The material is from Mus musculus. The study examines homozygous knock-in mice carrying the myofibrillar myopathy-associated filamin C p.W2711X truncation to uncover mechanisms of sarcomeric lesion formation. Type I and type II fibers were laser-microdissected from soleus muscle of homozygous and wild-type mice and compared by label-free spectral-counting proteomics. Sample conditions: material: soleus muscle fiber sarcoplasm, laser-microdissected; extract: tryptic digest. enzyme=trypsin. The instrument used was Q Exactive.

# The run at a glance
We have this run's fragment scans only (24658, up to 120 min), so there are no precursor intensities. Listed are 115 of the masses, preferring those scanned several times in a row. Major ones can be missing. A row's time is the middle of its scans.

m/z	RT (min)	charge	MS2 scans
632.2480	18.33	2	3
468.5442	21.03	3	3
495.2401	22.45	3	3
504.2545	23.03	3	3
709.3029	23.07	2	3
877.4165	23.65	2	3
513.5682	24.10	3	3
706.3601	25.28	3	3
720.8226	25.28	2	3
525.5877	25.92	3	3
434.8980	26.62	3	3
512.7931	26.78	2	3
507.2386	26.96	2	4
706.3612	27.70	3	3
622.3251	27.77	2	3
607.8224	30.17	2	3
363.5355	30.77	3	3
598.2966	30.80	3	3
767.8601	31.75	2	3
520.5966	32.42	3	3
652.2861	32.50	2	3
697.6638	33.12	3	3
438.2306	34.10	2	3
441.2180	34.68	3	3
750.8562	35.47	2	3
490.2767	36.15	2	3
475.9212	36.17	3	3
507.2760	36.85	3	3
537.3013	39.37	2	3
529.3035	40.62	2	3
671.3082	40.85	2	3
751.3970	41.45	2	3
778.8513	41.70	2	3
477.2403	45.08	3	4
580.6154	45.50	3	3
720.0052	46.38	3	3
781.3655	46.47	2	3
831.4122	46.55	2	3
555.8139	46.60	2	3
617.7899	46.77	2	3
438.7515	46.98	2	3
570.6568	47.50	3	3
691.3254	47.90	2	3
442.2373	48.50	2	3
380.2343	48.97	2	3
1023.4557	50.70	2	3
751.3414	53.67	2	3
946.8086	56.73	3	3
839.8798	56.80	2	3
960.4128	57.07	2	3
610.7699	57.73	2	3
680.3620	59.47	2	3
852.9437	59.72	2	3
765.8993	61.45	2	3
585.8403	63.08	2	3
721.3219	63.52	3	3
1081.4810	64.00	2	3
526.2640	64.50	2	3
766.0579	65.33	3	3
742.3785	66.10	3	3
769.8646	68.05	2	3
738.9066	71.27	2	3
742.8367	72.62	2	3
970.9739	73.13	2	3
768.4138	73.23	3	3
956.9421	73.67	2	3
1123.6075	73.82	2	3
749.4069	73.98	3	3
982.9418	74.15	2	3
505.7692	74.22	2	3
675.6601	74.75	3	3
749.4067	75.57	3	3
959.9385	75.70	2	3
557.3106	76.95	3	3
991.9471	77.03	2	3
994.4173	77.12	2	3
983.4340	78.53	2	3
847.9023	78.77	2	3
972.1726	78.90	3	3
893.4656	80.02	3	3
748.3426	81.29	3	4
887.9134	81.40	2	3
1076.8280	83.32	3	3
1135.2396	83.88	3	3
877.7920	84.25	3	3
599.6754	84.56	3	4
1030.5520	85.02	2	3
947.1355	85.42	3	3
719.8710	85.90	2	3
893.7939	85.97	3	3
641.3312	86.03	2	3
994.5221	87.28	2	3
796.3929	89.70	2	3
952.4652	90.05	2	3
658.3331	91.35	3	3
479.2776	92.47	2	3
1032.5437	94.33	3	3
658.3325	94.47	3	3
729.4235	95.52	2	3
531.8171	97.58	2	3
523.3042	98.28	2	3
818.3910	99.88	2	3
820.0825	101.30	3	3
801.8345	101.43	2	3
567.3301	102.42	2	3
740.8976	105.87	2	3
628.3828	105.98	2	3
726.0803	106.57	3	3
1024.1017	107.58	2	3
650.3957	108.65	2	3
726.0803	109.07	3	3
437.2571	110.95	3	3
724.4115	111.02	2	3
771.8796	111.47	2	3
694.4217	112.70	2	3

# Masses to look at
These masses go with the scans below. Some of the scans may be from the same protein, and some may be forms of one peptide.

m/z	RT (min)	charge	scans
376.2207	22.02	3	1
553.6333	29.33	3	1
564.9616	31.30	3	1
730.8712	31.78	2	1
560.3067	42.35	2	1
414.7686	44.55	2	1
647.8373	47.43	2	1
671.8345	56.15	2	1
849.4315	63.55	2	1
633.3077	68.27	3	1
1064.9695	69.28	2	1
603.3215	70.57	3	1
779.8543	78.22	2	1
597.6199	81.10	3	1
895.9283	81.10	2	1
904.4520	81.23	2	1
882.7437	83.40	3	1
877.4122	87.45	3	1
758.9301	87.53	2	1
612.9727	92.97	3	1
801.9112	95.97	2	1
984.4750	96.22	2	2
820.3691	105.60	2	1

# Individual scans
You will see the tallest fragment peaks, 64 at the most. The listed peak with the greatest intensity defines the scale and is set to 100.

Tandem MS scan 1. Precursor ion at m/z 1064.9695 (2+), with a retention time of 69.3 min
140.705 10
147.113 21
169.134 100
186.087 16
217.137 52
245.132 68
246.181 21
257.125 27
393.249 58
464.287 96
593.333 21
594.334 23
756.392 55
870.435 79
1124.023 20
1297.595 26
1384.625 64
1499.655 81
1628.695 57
Peak labels: 147.11: y1 | 186.09: internal GQ | 217.14: a2 | 245.13: b2 | 246.18: y2 | 257.13: internal AGQ | 393.25: y3 | 464.29: y4 | 593.33: y5 | 756.39: y6 | 870.44: y7 | 1297.60: y11 | 1384.63: y12 | 1499.66: y13 | 1628.70: y14
What it could be: {"LMAGQEDSN(-nh3)GC(cam)INYEAFVK": 0.70}
Protein: Myosin light chain 3 (Myl3, P09542), if the peptide is right

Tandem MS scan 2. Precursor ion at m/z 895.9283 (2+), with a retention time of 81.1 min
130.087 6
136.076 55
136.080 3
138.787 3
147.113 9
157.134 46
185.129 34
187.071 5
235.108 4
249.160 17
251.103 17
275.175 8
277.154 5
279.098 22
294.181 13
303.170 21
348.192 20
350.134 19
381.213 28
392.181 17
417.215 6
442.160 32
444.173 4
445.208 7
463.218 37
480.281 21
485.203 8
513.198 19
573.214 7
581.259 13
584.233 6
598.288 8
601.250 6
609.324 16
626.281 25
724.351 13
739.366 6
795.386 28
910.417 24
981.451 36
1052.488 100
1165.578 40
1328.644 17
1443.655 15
Peak labels: 130.09: y1-NH3 | 136.08: imm Y | 147.11: y1 | 157.13: a2 | 185.13: b2 | 187.07: internal AD | 235.11: internal SF | 251.10: internal YD-CO | 277.15: y2-NH3 | 279.10: internal YD | 294.18: y2 | 348.19: b3 | 381.21: y3 | 392.18: internal IYD | 442.16: internal YDY | 445.21: b4-H2O | 463.22: b4 | 480.28: y4 | 598.29: a5 | 609.32: y5 | 626.28: b5 | 724.35: y6 | 739.37: b6 | 795.39: y7 | 910.42: y8 | 981.45: y9 | 1052.49: y10 | 1165.58: y11 | 1328.64: y12 | 1443.66: y13
What it could be: {"AIYDYIAADADEVSFK": 0.99}
Protein: Nebulin (Neb, A0A571BF58)

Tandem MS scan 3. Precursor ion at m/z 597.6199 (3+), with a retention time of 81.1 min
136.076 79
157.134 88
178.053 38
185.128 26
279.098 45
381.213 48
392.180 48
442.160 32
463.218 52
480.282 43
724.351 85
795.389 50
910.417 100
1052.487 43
The same neutral mass as scan 2, at another charge and at about the same time. Recurring here: that scan's b2, b4, y3, y4, y6, y7, y8 and y10.
Peak labels: 136.08: imm Y | 157.13: a2 | 185.13: b2 | 279.10: internal YD | 381.21: y3 | 392.18: internal IYD | 442.16: internal YDY | 463.22: b4 | 480.28: y4 | 724.35: y6 | 795.39: y7 | 910.42: y8 | 1052.49: y10
What it could be: {"AIYDYIAADADEVSFK": 0.99}
Protein: Nebulin (Neb, A0A571BF58)

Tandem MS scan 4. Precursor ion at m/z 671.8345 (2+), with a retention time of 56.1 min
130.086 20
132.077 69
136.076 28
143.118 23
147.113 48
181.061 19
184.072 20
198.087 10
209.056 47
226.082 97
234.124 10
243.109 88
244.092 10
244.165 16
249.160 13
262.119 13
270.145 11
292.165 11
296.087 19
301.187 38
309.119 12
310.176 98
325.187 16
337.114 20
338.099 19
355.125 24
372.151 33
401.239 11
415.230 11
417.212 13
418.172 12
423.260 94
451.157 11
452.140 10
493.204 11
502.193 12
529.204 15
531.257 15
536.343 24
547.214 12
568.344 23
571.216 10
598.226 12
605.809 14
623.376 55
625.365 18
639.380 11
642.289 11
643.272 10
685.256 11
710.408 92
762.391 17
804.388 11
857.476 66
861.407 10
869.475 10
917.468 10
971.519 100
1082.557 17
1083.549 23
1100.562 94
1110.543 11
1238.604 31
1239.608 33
Peak labels: 130.09: y1-NH3 | 136.08: imm Y | 147.11: y1 | 226.08: b2-NH3 | 234.12: internal NF-CO | 243.11: b2 | 244.09: internal EN | 262.12: internal NF | 292.17: y2-H2O | 310.18: y2 | 355.13: b3-NH3 | 372.15: b3 | 401.24: internal SSIL | 423.26: y3 | 536.34: y4 | 605.81: y10-H2O^2+ | 623.38: y5 | 710.41: y6 | 857.48: y7 | 971.52: y8 | 1082.56: y9-H2O | 1100.56: y9
What it could be: {"NQENFSSILYK": 0.99}
Protein: Nebulin (Neb, A0A571BF58)

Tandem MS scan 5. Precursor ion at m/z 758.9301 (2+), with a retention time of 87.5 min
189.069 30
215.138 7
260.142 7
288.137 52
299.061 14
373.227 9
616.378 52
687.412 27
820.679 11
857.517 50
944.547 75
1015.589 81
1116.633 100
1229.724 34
Peak labels: 189.07: b2 | 215.14: internal IT | 260.14: a3 | 288.14: b3 | 616.38: y6 | 687.41: y7 | 857.52: y9 | 944.55: y10 | 1015.59: y11 | 1116.63: y12 | 1229.72: y13
What it could be: {"MGVITASGLAGLLSAR": 0.99}
Protein: MICOS complex subunit Mic27 (Apool, Q78IK4)

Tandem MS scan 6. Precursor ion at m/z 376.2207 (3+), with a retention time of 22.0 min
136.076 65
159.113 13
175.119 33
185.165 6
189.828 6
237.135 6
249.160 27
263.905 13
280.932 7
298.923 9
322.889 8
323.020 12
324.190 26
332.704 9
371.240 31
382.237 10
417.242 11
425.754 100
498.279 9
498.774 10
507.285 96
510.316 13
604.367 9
Peak labels: 136.08: imm Y | 175.12: y1 | 237.14: internal VH | 249.16: a2 | 324.19: y5-NH3^2+ | 332.70: y5^2+ | 371.24: y3 | 382.24: y6^2+ | 417.24: y7-NH3^2+ | 425.75: y7^2+ | 498.28: y8-H2O^2+ | 498.77: y8-NH3^2+ | 507.29: y8^2+ | 510.32: y4-NH3
What it could be: {"LYSVHRPVR": 0.99}
Protein: Microfibrillar-associated protein 5 (Mfap5, Q9QZJ6)

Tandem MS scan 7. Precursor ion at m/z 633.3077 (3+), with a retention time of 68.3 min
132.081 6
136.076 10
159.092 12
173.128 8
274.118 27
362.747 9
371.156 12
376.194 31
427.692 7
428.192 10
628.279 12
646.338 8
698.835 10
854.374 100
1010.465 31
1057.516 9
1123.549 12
Peak labels: 376.19: y3 | 427.69: y7^2+ | 646.34: y12-H2O^2+ | 698.84: y13^2+ | 854.37: y7
What it could be: {"SQSQASLTGLAFM(ox)SPSNR": 0.60}
Protein: Cingulin (Cgn, P59242), if the peptide is right

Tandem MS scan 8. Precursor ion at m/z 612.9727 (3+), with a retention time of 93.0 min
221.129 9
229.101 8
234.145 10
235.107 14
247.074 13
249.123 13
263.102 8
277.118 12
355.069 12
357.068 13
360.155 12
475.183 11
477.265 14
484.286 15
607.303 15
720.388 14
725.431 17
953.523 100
Peak labels: 221.13: internal TF-CO | 229.10: internal PM | 234.15: y2 | 235.11: internal DF-CO | 247.07: b2 | 249.12: internal TF | 263.10: internal DF | 277.12: internal FE | 477.27: y8^2+ | 484.29: y4 | 607.30: internal PMLQH | 720.39: internal PMLQHI | 725.43: y6 | 953.52: y8
What it could be: {"MDFETFLPMLQHISK": 0.90}
Protein: Myosin light chain 3 (Myl3, P09542)

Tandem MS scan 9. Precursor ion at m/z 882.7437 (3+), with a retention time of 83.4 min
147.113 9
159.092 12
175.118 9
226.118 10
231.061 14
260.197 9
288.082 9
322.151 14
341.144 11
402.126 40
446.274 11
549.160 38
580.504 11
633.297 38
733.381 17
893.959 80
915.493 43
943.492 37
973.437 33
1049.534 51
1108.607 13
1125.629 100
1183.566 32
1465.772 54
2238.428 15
Peak labels: 147.11: y1 | 159.09: imm W | 226.12: internal PQ | 231.06: b2 | 260.20: y2 | 288.08: b3 | 322.15: internal PSH | 341.14: internal PQD | 402.13: b4 | 446.27: y3 | 549.16: b5 | 633.30: internal PDVPSH | 733.38: y13^2+ | 893.96: y16^2+ | 915.49: y8 | 943.49: y17^2+ | 1049.53: y19^2+ | 1108.61: y10-NH3 | 1125.63: y10 | 1465.77: y13
What it could be: {"DDGNM(ox)PDVPSHPQDPLGPSLDWLK": 0.99}
Protein: NADH dehydrogenase [ubiquinone] 1 alpha subcomplex subunit 3 (Ndufa3, Q9CQ91)

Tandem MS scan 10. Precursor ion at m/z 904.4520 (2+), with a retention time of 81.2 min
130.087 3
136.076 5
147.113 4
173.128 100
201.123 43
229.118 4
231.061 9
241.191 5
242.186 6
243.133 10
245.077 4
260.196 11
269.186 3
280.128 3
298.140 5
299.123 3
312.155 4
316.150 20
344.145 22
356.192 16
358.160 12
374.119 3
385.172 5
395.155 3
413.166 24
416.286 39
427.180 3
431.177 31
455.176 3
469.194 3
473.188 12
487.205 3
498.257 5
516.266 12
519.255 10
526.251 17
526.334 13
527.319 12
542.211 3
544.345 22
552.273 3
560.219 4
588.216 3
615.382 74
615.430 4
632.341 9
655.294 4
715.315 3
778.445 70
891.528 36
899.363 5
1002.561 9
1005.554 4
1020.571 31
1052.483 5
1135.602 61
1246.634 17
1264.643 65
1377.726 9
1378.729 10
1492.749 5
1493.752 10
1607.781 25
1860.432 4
Peak labels: 130.09: y1-NH3 | 136.08: imm Y | 147.11: y1 | 173.13: a2 | 201.12: b2 | 229.12: internal ID | 231.06: internal DD | 242.19: y2-H2O | 243.13: internal LE | 245.08: internal ED | 260.20: y2 | 298.14: b3-H2O | 316.15: b3 | 344.15: internal IDD | 356.19: internal AQK(fo) | 358.16: internal DLE | 374.12: internal EDE | 413.17: b4-H2O | 416.29: y3 | 431.18: b4 | 473.19: internal DDLE | 487.21: internal LEDE | 519.26: internal YAQK(fo) | 526.25: b5-H2O | 526.33: y4-H2O | 527.32: y4-NH3 | 544.35: y4 | 615.38: y5 | 655.29: b6-H2O | 778.45: y6 | 891.53: y7 | 899.36: b8-H2O | 1002.56: y8-H2O | 1020.57: y8 | 1135.60: y9 | 1246.63: y10-H2O | 1264.64: y10 | 1377.73: y11 | 1378.73: y11 M+1 | 1492.75: y12 | 1607.78: y13
What it could be: {"SIDDLEDELYAQK(fo)LK": 0.90}
Protein: Tropomyosin alpha-1 chain (Tpm1, P58771)

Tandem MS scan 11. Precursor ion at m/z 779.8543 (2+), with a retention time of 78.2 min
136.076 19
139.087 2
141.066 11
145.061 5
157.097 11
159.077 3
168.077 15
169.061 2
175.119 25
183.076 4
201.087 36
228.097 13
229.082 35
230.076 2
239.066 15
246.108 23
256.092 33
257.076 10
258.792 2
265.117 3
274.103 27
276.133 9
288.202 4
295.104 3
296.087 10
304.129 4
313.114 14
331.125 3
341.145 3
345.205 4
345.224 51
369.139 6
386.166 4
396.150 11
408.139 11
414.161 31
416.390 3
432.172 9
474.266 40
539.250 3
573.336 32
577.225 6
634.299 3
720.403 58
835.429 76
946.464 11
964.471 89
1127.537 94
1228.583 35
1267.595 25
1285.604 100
Peak labels: 136.08: imm Y | 141.07: internal TG-H2O | 145.06: a1 | 159.08: internal TG | 175.12: y1 | 246.11: a2 | 256.09: b2-H2O | 265.12: internal TY | 274.10: b2 | 288.20: y2 | 313.11: b3-H2O | 331.13: b3 | 345.22: y3 | 408.14: internal YED | 414.16: b4-H2O | 432.17: b4 | 474.27: y4 | 573.34: y5 | 577.23: b5-H2O | 634.30: y11-H2O^2+ | 720.40: y6 | 835.43: y7 | 946.46: y8-H2O | 964.47: y8 | 1127.54: y9 | 1228.58: y10 | 1267.60: y11-H2O | 1285.60: y11
What it could be: {"(cam)-DTGTYEDFVEGLR": 0.55, "D(cam)TGTYEDFVEGLR": 0.10}
The site of the modification is ambiguous.
Protein: Myosin light chain 3 (Myl3, P09542), if the peptide is right

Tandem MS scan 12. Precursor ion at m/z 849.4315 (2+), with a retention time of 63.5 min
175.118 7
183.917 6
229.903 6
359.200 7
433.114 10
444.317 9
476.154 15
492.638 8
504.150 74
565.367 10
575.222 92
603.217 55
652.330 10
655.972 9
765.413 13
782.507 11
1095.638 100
Peak labels: 433.11: b4 | 444.32: y4 | 476.15: a5 | 504.15: b5 | 565.37: internal PQILL | 575.22: a6 | 603.22: b6 | 652.33: internal PDTPQI | 782.51: y7 | 1095.64: y10
What it could be: {"GSC(triox)HAVPDTPQILLAK": 0.35}
Protein: Nebulin (Neb, A0A571BF58), if the peptide is right

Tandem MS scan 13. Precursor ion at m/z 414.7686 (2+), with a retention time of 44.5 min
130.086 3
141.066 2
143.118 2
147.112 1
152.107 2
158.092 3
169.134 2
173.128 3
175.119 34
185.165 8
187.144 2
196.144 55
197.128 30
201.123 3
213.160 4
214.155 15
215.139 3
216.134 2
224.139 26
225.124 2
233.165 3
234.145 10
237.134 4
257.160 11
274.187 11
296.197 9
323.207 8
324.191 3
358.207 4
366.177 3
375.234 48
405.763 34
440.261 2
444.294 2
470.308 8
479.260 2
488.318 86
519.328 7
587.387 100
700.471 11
Peak labels: 158.09: y1-NH3 | 173.13: internal TV-CO | 175.12: y1 | 185.17: internal LV-CO | 187.14: internal LT-CO | 197.13: internal LT-H2O | 201.12: internal TV | 213.16: internal LV | 214.16: a2 | 215.14: internal LT | 224.14: b2-H2O | 225.12: b2-NH3 | 257.16: y2-NH3 | 274.19: y2 | 323.21: b3-H2O | 324.19: b3-NH3 | 358.21: y3-NH3 | 375.23: y3 | 405.76: precursor-H2O^2+ | 470.31: y4-H2O | 488.32: y4 | 587.39: y5 | 700.47: y6
What it could be: {"QLVLTVR": 0.99}
Protein: Synaptopodin 2-like protein (Synpo2l, Q8BWB1)

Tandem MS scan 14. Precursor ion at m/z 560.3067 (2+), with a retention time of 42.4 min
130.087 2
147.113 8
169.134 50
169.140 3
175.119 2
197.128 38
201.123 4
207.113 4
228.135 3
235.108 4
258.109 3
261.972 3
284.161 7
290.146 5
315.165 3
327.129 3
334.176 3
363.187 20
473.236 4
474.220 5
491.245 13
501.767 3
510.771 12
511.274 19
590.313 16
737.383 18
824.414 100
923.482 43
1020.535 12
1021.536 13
Peak labels: 130.09: y1-NH3 | 147.11: y1 | 169.13: a2 | 197.13: b2 | 207.11: internal SF-CO | 228.14: internal VQ | 235.11: internal SF | 284.16: internal PVS | 315.17: internal VQS | 334.18: internal VSF | 363.19: y3 | 473.24: y4-H2O | 474.22: y4-NH3 | 491.25: y4 | 501.77: y9-H2O^2+ | 510.77: y9^2+ | 590.31: y5 | 737.38: y6 | 824.41: y7 | 923.48: y8 | 1020.54: y9 | 1021.54: y9 M+1
What it could be: {"VPVSFVQSEK": 0.99}
Protein: Leiomodin-3 (Lmod3, E9QA62)

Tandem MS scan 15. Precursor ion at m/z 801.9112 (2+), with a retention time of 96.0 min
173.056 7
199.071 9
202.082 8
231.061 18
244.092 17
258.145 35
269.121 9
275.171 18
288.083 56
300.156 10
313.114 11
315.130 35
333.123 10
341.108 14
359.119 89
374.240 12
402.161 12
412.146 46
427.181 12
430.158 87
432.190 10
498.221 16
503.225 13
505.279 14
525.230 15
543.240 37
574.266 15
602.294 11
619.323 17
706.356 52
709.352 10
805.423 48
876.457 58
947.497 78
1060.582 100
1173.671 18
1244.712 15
Peak labels: 173.06: internal DG | 202.08: internal SN | 231.06: b2 | 244.09: internal DGA | 258.15: y2-NH3 | 275.17: y2 | 288.08: b3 | 315.13: internal DGAA | 333.12: internal SNM | 341.11: b4-H2O | 359.12: b4 | 374.24: y3 | 402.16: a5 | 412.15: b5-H2O | 430.16: b5 | 432.19: internal VSNM | 505.28: y4 | 525.23: b6-H2O | 543.24: b6 | 602.29: y5-NH3 | 619.32: y5 | 706.36: y6 | 709.35: b8-H2O | 805.42: y7 | 876.46: y8 | 947.50: y9 | 1060.58: y10 | 1173.67: y11 | 1244.71: y12
What it could be: {"DDGAAILAAVSNMVQK": 0.75}

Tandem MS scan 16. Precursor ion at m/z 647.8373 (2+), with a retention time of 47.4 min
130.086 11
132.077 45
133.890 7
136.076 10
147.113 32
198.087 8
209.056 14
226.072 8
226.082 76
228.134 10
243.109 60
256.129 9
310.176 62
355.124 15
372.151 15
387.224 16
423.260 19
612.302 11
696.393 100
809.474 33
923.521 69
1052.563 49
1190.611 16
Peak labels: 130.09: y1-NH3 | 136.08: imm Y | 147.11: y1 | 226.08: b2-NH3 | 228.13: internal NI | 243.11: b2 | 310.18: y2 | 355.12: b3-NH3 | 372.15: b3 | 387.22: internal ISSV | 423.26: y3 | 696.39: y6 | 809.47: y7 | 923.52: y8 | 1052.56: y9
What it could be: {"NQENISSVLYK": 0.50, "NQENLSSVLYK": 0.50}
The I/L forms fit the peaks equally well.
Protein: Nebulin (Neb, A0A571BF58)

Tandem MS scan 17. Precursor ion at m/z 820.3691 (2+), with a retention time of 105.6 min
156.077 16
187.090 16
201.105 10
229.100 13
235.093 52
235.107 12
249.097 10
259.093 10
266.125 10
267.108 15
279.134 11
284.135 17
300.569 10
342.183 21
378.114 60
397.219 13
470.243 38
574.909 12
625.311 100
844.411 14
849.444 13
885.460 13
Peak labels: 156.08: y1 | 201.11: internal PM-CO | 229.10: internal PM | 235.09: a2 | 266.13: y2-H2O | 267.11: y2-NH3 | 284.14: y2 | 342.18: internal LPM | 378.11: b3 | 397.22: y3 | 470.24: internal PMLQ | 625.31: y5 | 885.46: y7
What it could be: {"MMDFETFLPMLQH": 0.99}
Protein: Myosin light chain 3 (Myl3, P09542)

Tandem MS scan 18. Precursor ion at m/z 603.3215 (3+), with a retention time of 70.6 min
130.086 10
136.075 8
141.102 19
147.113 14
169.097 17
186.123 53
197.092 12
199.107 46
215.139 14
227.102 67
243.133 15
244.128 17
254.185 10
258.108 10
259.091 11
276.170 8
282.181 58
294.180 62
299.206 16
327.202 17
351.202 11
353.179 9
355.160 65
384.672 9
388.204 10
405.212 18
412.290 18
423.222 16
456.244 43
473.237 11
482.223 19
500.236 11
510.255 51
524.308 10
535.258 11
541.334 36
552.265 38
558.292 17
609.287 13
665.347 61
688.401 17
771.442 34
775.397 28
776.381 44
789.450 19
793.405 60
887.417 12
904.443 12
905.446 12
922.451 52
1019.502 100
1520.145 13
Peak labels: 130.09: y1-NH3 | 141.10: b2-H2O^2+ | 147.11: y1 | 199.11: internal TP | 215.14: internal IE-CO | 227.10: internal PE | 243.13: internal IE | 258.11: internal EQ | 259.09: internal EE | 276.17: y2-H2O | 282.18: b2-NH3 | 294.18: y2 | 299.21: b2 | 355.16: internal PEQ | 388.20: y6-H2O^2+ | 405.21: y3-H2O | 412.29: b3 | 423.22: y3 | 500.24: internal EQIE | 510.26: y8^2+ | 524.31: b4-NH3 | 541.33: b4 | 552.27: y4 | 665.35: y5 | 688.40: b5 | 771.44: b6-H2O | 775.40: y6-H2O | 776.38: y6-NH3 | 789.45: b6 | 793.41: y6 | 904.44: y7-H2O | 905.45: y7-H2O M+1 | 922.45: y7 | 1019.50: y8
What it could be: {"(cam)-IKIEFTPEQIEEFK": 0.65, "IK(cam)IEFTPEQIEEFK": 0.10}
The site of the modification is ambiguous.
Protein: Myosin light chain 3 (Myl3, P09542), if the peptide is right

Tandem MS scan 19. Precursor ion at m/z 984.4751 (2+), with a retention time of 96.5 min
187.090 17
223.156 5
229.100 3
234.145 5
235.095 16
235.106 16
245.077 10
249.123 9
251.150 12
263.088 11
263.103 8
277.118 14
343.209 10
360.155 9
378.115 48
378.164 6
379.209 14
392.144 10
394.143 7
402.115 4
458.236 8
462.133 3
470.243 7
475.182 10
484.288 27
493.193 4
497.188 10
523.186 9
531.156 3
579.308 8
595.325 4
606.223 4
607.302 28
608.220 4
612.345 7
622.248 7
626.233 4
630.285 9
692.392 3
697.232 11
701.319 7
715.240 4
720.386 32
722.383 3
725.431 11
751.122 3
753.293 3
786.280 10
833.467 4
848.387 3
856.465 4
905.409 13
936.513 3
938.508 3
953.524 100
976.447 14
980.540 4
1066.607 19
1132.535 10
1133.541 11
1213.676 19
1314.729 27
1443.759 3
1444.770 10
Against scan 8, the neutral mass is about 131.04 Da heavier. Shared peaks include that scan's y2, y4, y6 and y8. Moved by the same mass: scan 8's b2 to 378.12 (b3 here).
Peak labels: 223.16: internal HI-CO | 229.10: internal PM | 234.15: y2 | 235.10: a2 | 235.11: internal DF-CO | 245.08: b2-H2O | 249.12: internal TF | 251.15: internal HI | 263.09: b2 | 263.10: internal DF | 277.12: internal FE | 360.16: internal FET-H2O | 378.12: b3 | 378.16: internal FET | 379.21: internal LQH | 392.14: internal DFE | 394.14: internal MDF | 470.24: internal PMLQ | 484.29: y4 | 493.19: internal DFET | 523.19: internal MDFE | 595.33: y5-NH3 | 607.30: internal PMLQH | 612.35: y5 | 720.39: internal PMLQHI | 722.38: y12^2+ | 725.43: y6 | 856.47: y7 | 953.52: y8 | 1066.61: y9 | 1213.68: y10 | 1314.73: y11 | 1443.76: y12
What it could be: {"MMDFETFLPMLQHISK": 0.99}
Protein: Myosin light chain 3 (Myl3, P09542)

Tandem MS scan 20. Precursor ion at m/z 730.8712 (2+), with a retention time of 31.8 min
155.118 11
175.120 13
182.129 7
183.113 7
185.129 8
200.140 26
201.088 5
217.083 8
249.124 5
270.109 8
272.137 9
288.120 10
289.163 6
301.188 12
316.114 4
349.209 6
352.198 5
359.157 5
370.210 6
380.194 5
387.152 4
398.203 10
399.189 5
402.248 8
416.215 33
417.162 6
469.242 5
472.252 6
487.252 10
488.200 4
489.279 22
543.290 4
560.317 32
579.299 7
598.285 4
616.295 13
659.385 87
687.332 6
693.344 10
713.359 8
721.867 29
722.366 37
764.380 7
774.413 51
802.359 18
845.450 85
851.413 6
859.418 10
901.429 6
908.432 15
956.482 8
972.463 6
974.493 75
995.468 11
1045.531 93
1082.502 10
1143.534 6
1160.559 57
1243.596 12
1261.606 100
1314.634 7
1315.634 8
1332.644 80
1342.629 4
Peak labels: 175.12: y1 | 182.13: b2-H2O | 183.11: b2-NH3 | 200.14: b2 | 201.09: internal AE | 217.08: internal TD | 270.11: internal ATD-H2O | 272.14: y2-NH3 | 288.12: internal ATD | 289.16: y2 | 301.19: b3 | 316.11: internal DAE | 359.16: internal ATDA | 387.15: internal DAEA | 398.20: b4-H2O | 399.19: b4-NH3 | 402.25: y3 | 416.22: b4 | 417.16: internal TDAE | 469.24: b5-H2O | 472.25: y4-NH3 | 487.25: b5 | 489.28: y4 | 543.29: y5-NH3 | 560.32: y5 | 598.29: b6-H2O | 616.30: b6 | 659.39: y6 | 687.33: b7 | 721.87: precursor-H2O^2+ | 722.37: precursor-NH3^2+ | 774.41: y7 | 802.36: b8 | 845.45: y8 | 901.43: b9 | 956.48: y9-H2O | 972.46: b10 | 974.49: y9 | 1045.53: y10 | 1143.53: y11-NH3 | 1160.56: y11 | 1243.60: y12-H2O | 1261.61: y12 | 1314.63: y13-H2O | 1315.63: y13-H2O M+1 | 1332.64: y13
What it could be: {"KATDAEADVASLNR": 0.99}
Protein: Tropomyosin alpha-1 chain (Tpm1, P58771) (or a close relative)

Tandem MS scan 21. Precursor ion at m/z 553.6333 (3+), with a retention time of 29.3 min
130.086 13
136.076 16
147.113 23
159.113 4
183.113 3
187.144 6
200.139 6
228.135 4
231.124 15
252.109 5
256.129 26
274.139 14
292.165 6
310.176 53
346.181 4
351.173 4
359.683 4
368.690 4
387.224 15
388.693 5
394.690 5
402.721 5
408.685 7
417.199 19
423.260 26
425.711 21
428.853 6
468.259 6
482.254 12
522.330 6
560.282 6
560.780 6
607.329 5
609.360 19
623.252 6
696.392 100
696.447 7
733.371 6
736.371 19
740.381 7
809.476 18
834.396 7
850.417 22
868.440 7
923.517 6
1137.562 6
Peak labels: 130.09: y1-NH3 | 136.08: imm Y | 147.11: y1 | 200.14: internal NI-CO | 228.14: internal NI | 252.11: internal HN | 256.13: internal SSV-H2O | 274.14: internal SSV | 292.17: y2-H2O | 310.18: y2 | 359.68: b6-H2O^2+ | 368.69: b6^2+ | 387.22: internal ISSV | 417.20: b7-NH3^2+ | 423.26: y3 | 425.71: b7^2+ | 482.25: b8^2+ | 522.33: y4 | 560.28: b10-H2O^2+ | 560.78: b10-H2O^2+ M+1 | 607.33: b5 | 609.36: y5 | 696.39: y6 | 736.37: b6 | 809.48: y7 | 850.42: b7 | 923.52: y8 | 1137.56: b10
What it could be: {"VKHNQENISSVLYK": 0.99}
Protein: Nebulin (Neb, A0A571BF58)

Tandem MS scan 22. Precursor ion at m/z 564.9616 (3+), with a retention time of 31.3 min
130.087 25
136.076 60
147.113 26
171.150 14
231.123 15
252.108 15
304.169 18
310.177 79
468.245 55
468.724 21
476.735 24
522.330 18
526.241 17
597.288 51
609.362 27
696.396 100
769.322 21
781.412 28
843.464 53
Peak labels: 130.09: y1-NH3 | 136.08: imm Y | 147.11: y1 | 252.11: internal HN | 304.17: b5^2+ | 310.18: y2 | 522.33: y4 | 609.36: y5 | 696.40: y6 | 843.46: y7
What it could be: {"VKHNQENFSSVLYK": 0.99}
Protein: Nebulin (Neb, A0A571BF58)

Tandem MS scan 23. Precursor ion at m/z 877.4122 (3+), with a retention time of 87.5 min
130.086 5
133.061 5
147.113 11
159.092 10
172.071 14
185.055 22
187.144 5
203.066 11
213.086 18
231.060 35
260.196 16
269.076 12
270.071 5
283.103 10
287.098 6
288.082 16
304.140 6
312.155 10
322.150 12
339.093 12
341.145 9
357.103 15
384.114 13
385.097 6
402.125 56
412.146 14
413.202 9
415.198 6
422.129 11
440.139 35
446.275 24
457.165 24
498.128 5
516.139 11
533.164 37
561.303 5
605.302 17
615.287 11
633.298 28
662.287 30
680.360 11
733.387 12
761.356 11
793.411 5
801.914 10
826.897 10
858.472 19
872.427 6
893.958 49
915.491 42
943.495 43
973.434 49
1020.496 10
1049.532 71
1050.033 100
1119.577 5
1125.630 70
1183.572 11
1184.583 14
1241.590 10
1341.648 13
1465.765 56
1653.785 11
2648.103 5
Compared with scan 9, this peptide measures about 15.99 Da lighter. Shared peaks include that scan's y3, y8, y10, y13, y13^2+, y16^2+, y17^2+ and y19^2+. Shifted by that mass: scan 9's b5 to 533.16.
Peak labels: 130.09: y1-NH3 | 147.11: y1 | 159.09: imm W | 172.07: internal GN | 203.07: a2 | 213.09: internal PD | 231.06: b2 | 260.20: y2 | 270.07: b3-H2O | 287.10: internal DGN | 288.08: b3 | 304.14: internal PSH-H2O | 312.16: internal PDV | 322.15: internal PSH | 341.15: internal PQD | 384.11: b4-H2O | 385.10: b4-NH3 | 402.13: b4 | 413.20: internal PSLD | 415.20: internal LDW | 446.28: y3 | 516.14: b5-NH3 | 533.16: b5 | 561.30: y4 | 633.30: internal PDVPSH | 662.29: internal PSHPQD | 733.39: y13^2+ | 801.91: y14^2+ | 858.47: y7 | 893.96: y16^2+ | 915.49: y8 | 943.50: y17^2+ | 1049.53: y19^2+ | 1050.03: y19^2+ M+1 | 1125.63: y10 | 1465.77: y13
What it could be: {"DDGNMPDVPSHPQDPLGPSLDWLK": 0.99}
Protein: NADH dehydrogenase [ubiquinone] 1 alpha subcomplex subunit 3 (Ndufa3, Q9CQ91)

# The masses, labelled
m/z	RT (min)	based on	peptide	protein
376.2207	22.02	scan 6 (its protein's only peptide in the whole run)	LYSVHRPVR	Mfap5 (rests on one peptide)
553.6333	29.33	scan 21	VKHNQENISSVLYK	Neb
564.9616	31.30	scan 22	VKHNQENFSSVLYK	Neb
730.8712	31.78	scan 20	KATDAEADVASLNR	Tpm1 (or a close relative)
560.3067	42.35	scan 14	VPVSFVQSEK	Lmod3
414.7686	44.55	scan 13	QLVLTVR	Synpo2l
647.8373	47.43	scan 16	NQENISSVLYK (I or L uncertain)	Neb
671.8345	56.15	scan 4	NQENFSSILYK	Neb
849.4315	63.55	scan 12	GSC(triox)HAVPDTPQILLAK (only a guess)	Neb, if the peptide is right
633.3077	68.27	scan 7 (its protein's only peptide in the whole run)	SQSQASLTGLAFM(ox)SPSNR (uncertain)	Cgn, if the peptide is right (rests on one peptide)
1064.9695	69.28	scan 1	LMAGQEDSN(-nh3)GC(cam)INYEAFVK (uncertain)	Myl3, if the peptide is right
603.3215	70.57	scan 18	(cam)-IKIEFTPEQIEEFK (uncertain)	Myl3, if the peptide is right
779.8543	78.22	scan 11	(cam)-DTGTYEDFVEGLR (uncertain)	Myl3, if the peptide is right
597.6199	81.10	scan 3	AIYDYIAADADEVSFK	Neb
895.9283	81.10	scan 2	AIYDYIAADADEVSFK	Neb
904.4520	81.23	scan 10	SIDDLEDELYAQK(fo)LK	Tpm1
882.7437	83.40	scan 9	DDGNM(ox)PDVPSHPQDPLGPSLDWLK	Ndufa3
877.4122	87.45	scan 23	DDGNMPDVPSHPQDPLGPSLDWLK	Ndufa3
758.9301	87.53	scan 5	MGVITASGLAGLLSAR	Apool
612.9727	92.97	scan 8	MDFETFLPMLQHISK	Myl3
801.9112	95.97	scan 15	DDGAAILAAVSNMVQK (uncertain)	-
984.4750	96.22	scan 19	MMDFETFLPMLQHISK	Myl3
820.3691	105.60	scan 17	MMDFETFLPMLQH	Myl3

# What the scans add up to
- Scans 2, 3, 4, 16, 21 and 22: 5 peptides of Nebulin (Neb, A0A571BF58). These scans cover residues 7028-7038, 7087-7100, 7121-7131, 7149-7162 and 7471-7486 of its 7523 residues. Scan 12 may belong here too.
- Scans 8, 17 and 19: 3 peptides of Myosin light chain 3 (Myl3, P09542). These scans cover residues 117-132 of its 204 residues. Scans 1, 11 and 18 may belong here too.
- Scans 10 and 20: 2 peptides of Tropomyosin alpha-1 chain (Tpm1, P58771). These scans cover residues 77-90 and 252-266 of its 284 residues. 1 of the peptides could also come from a close relative.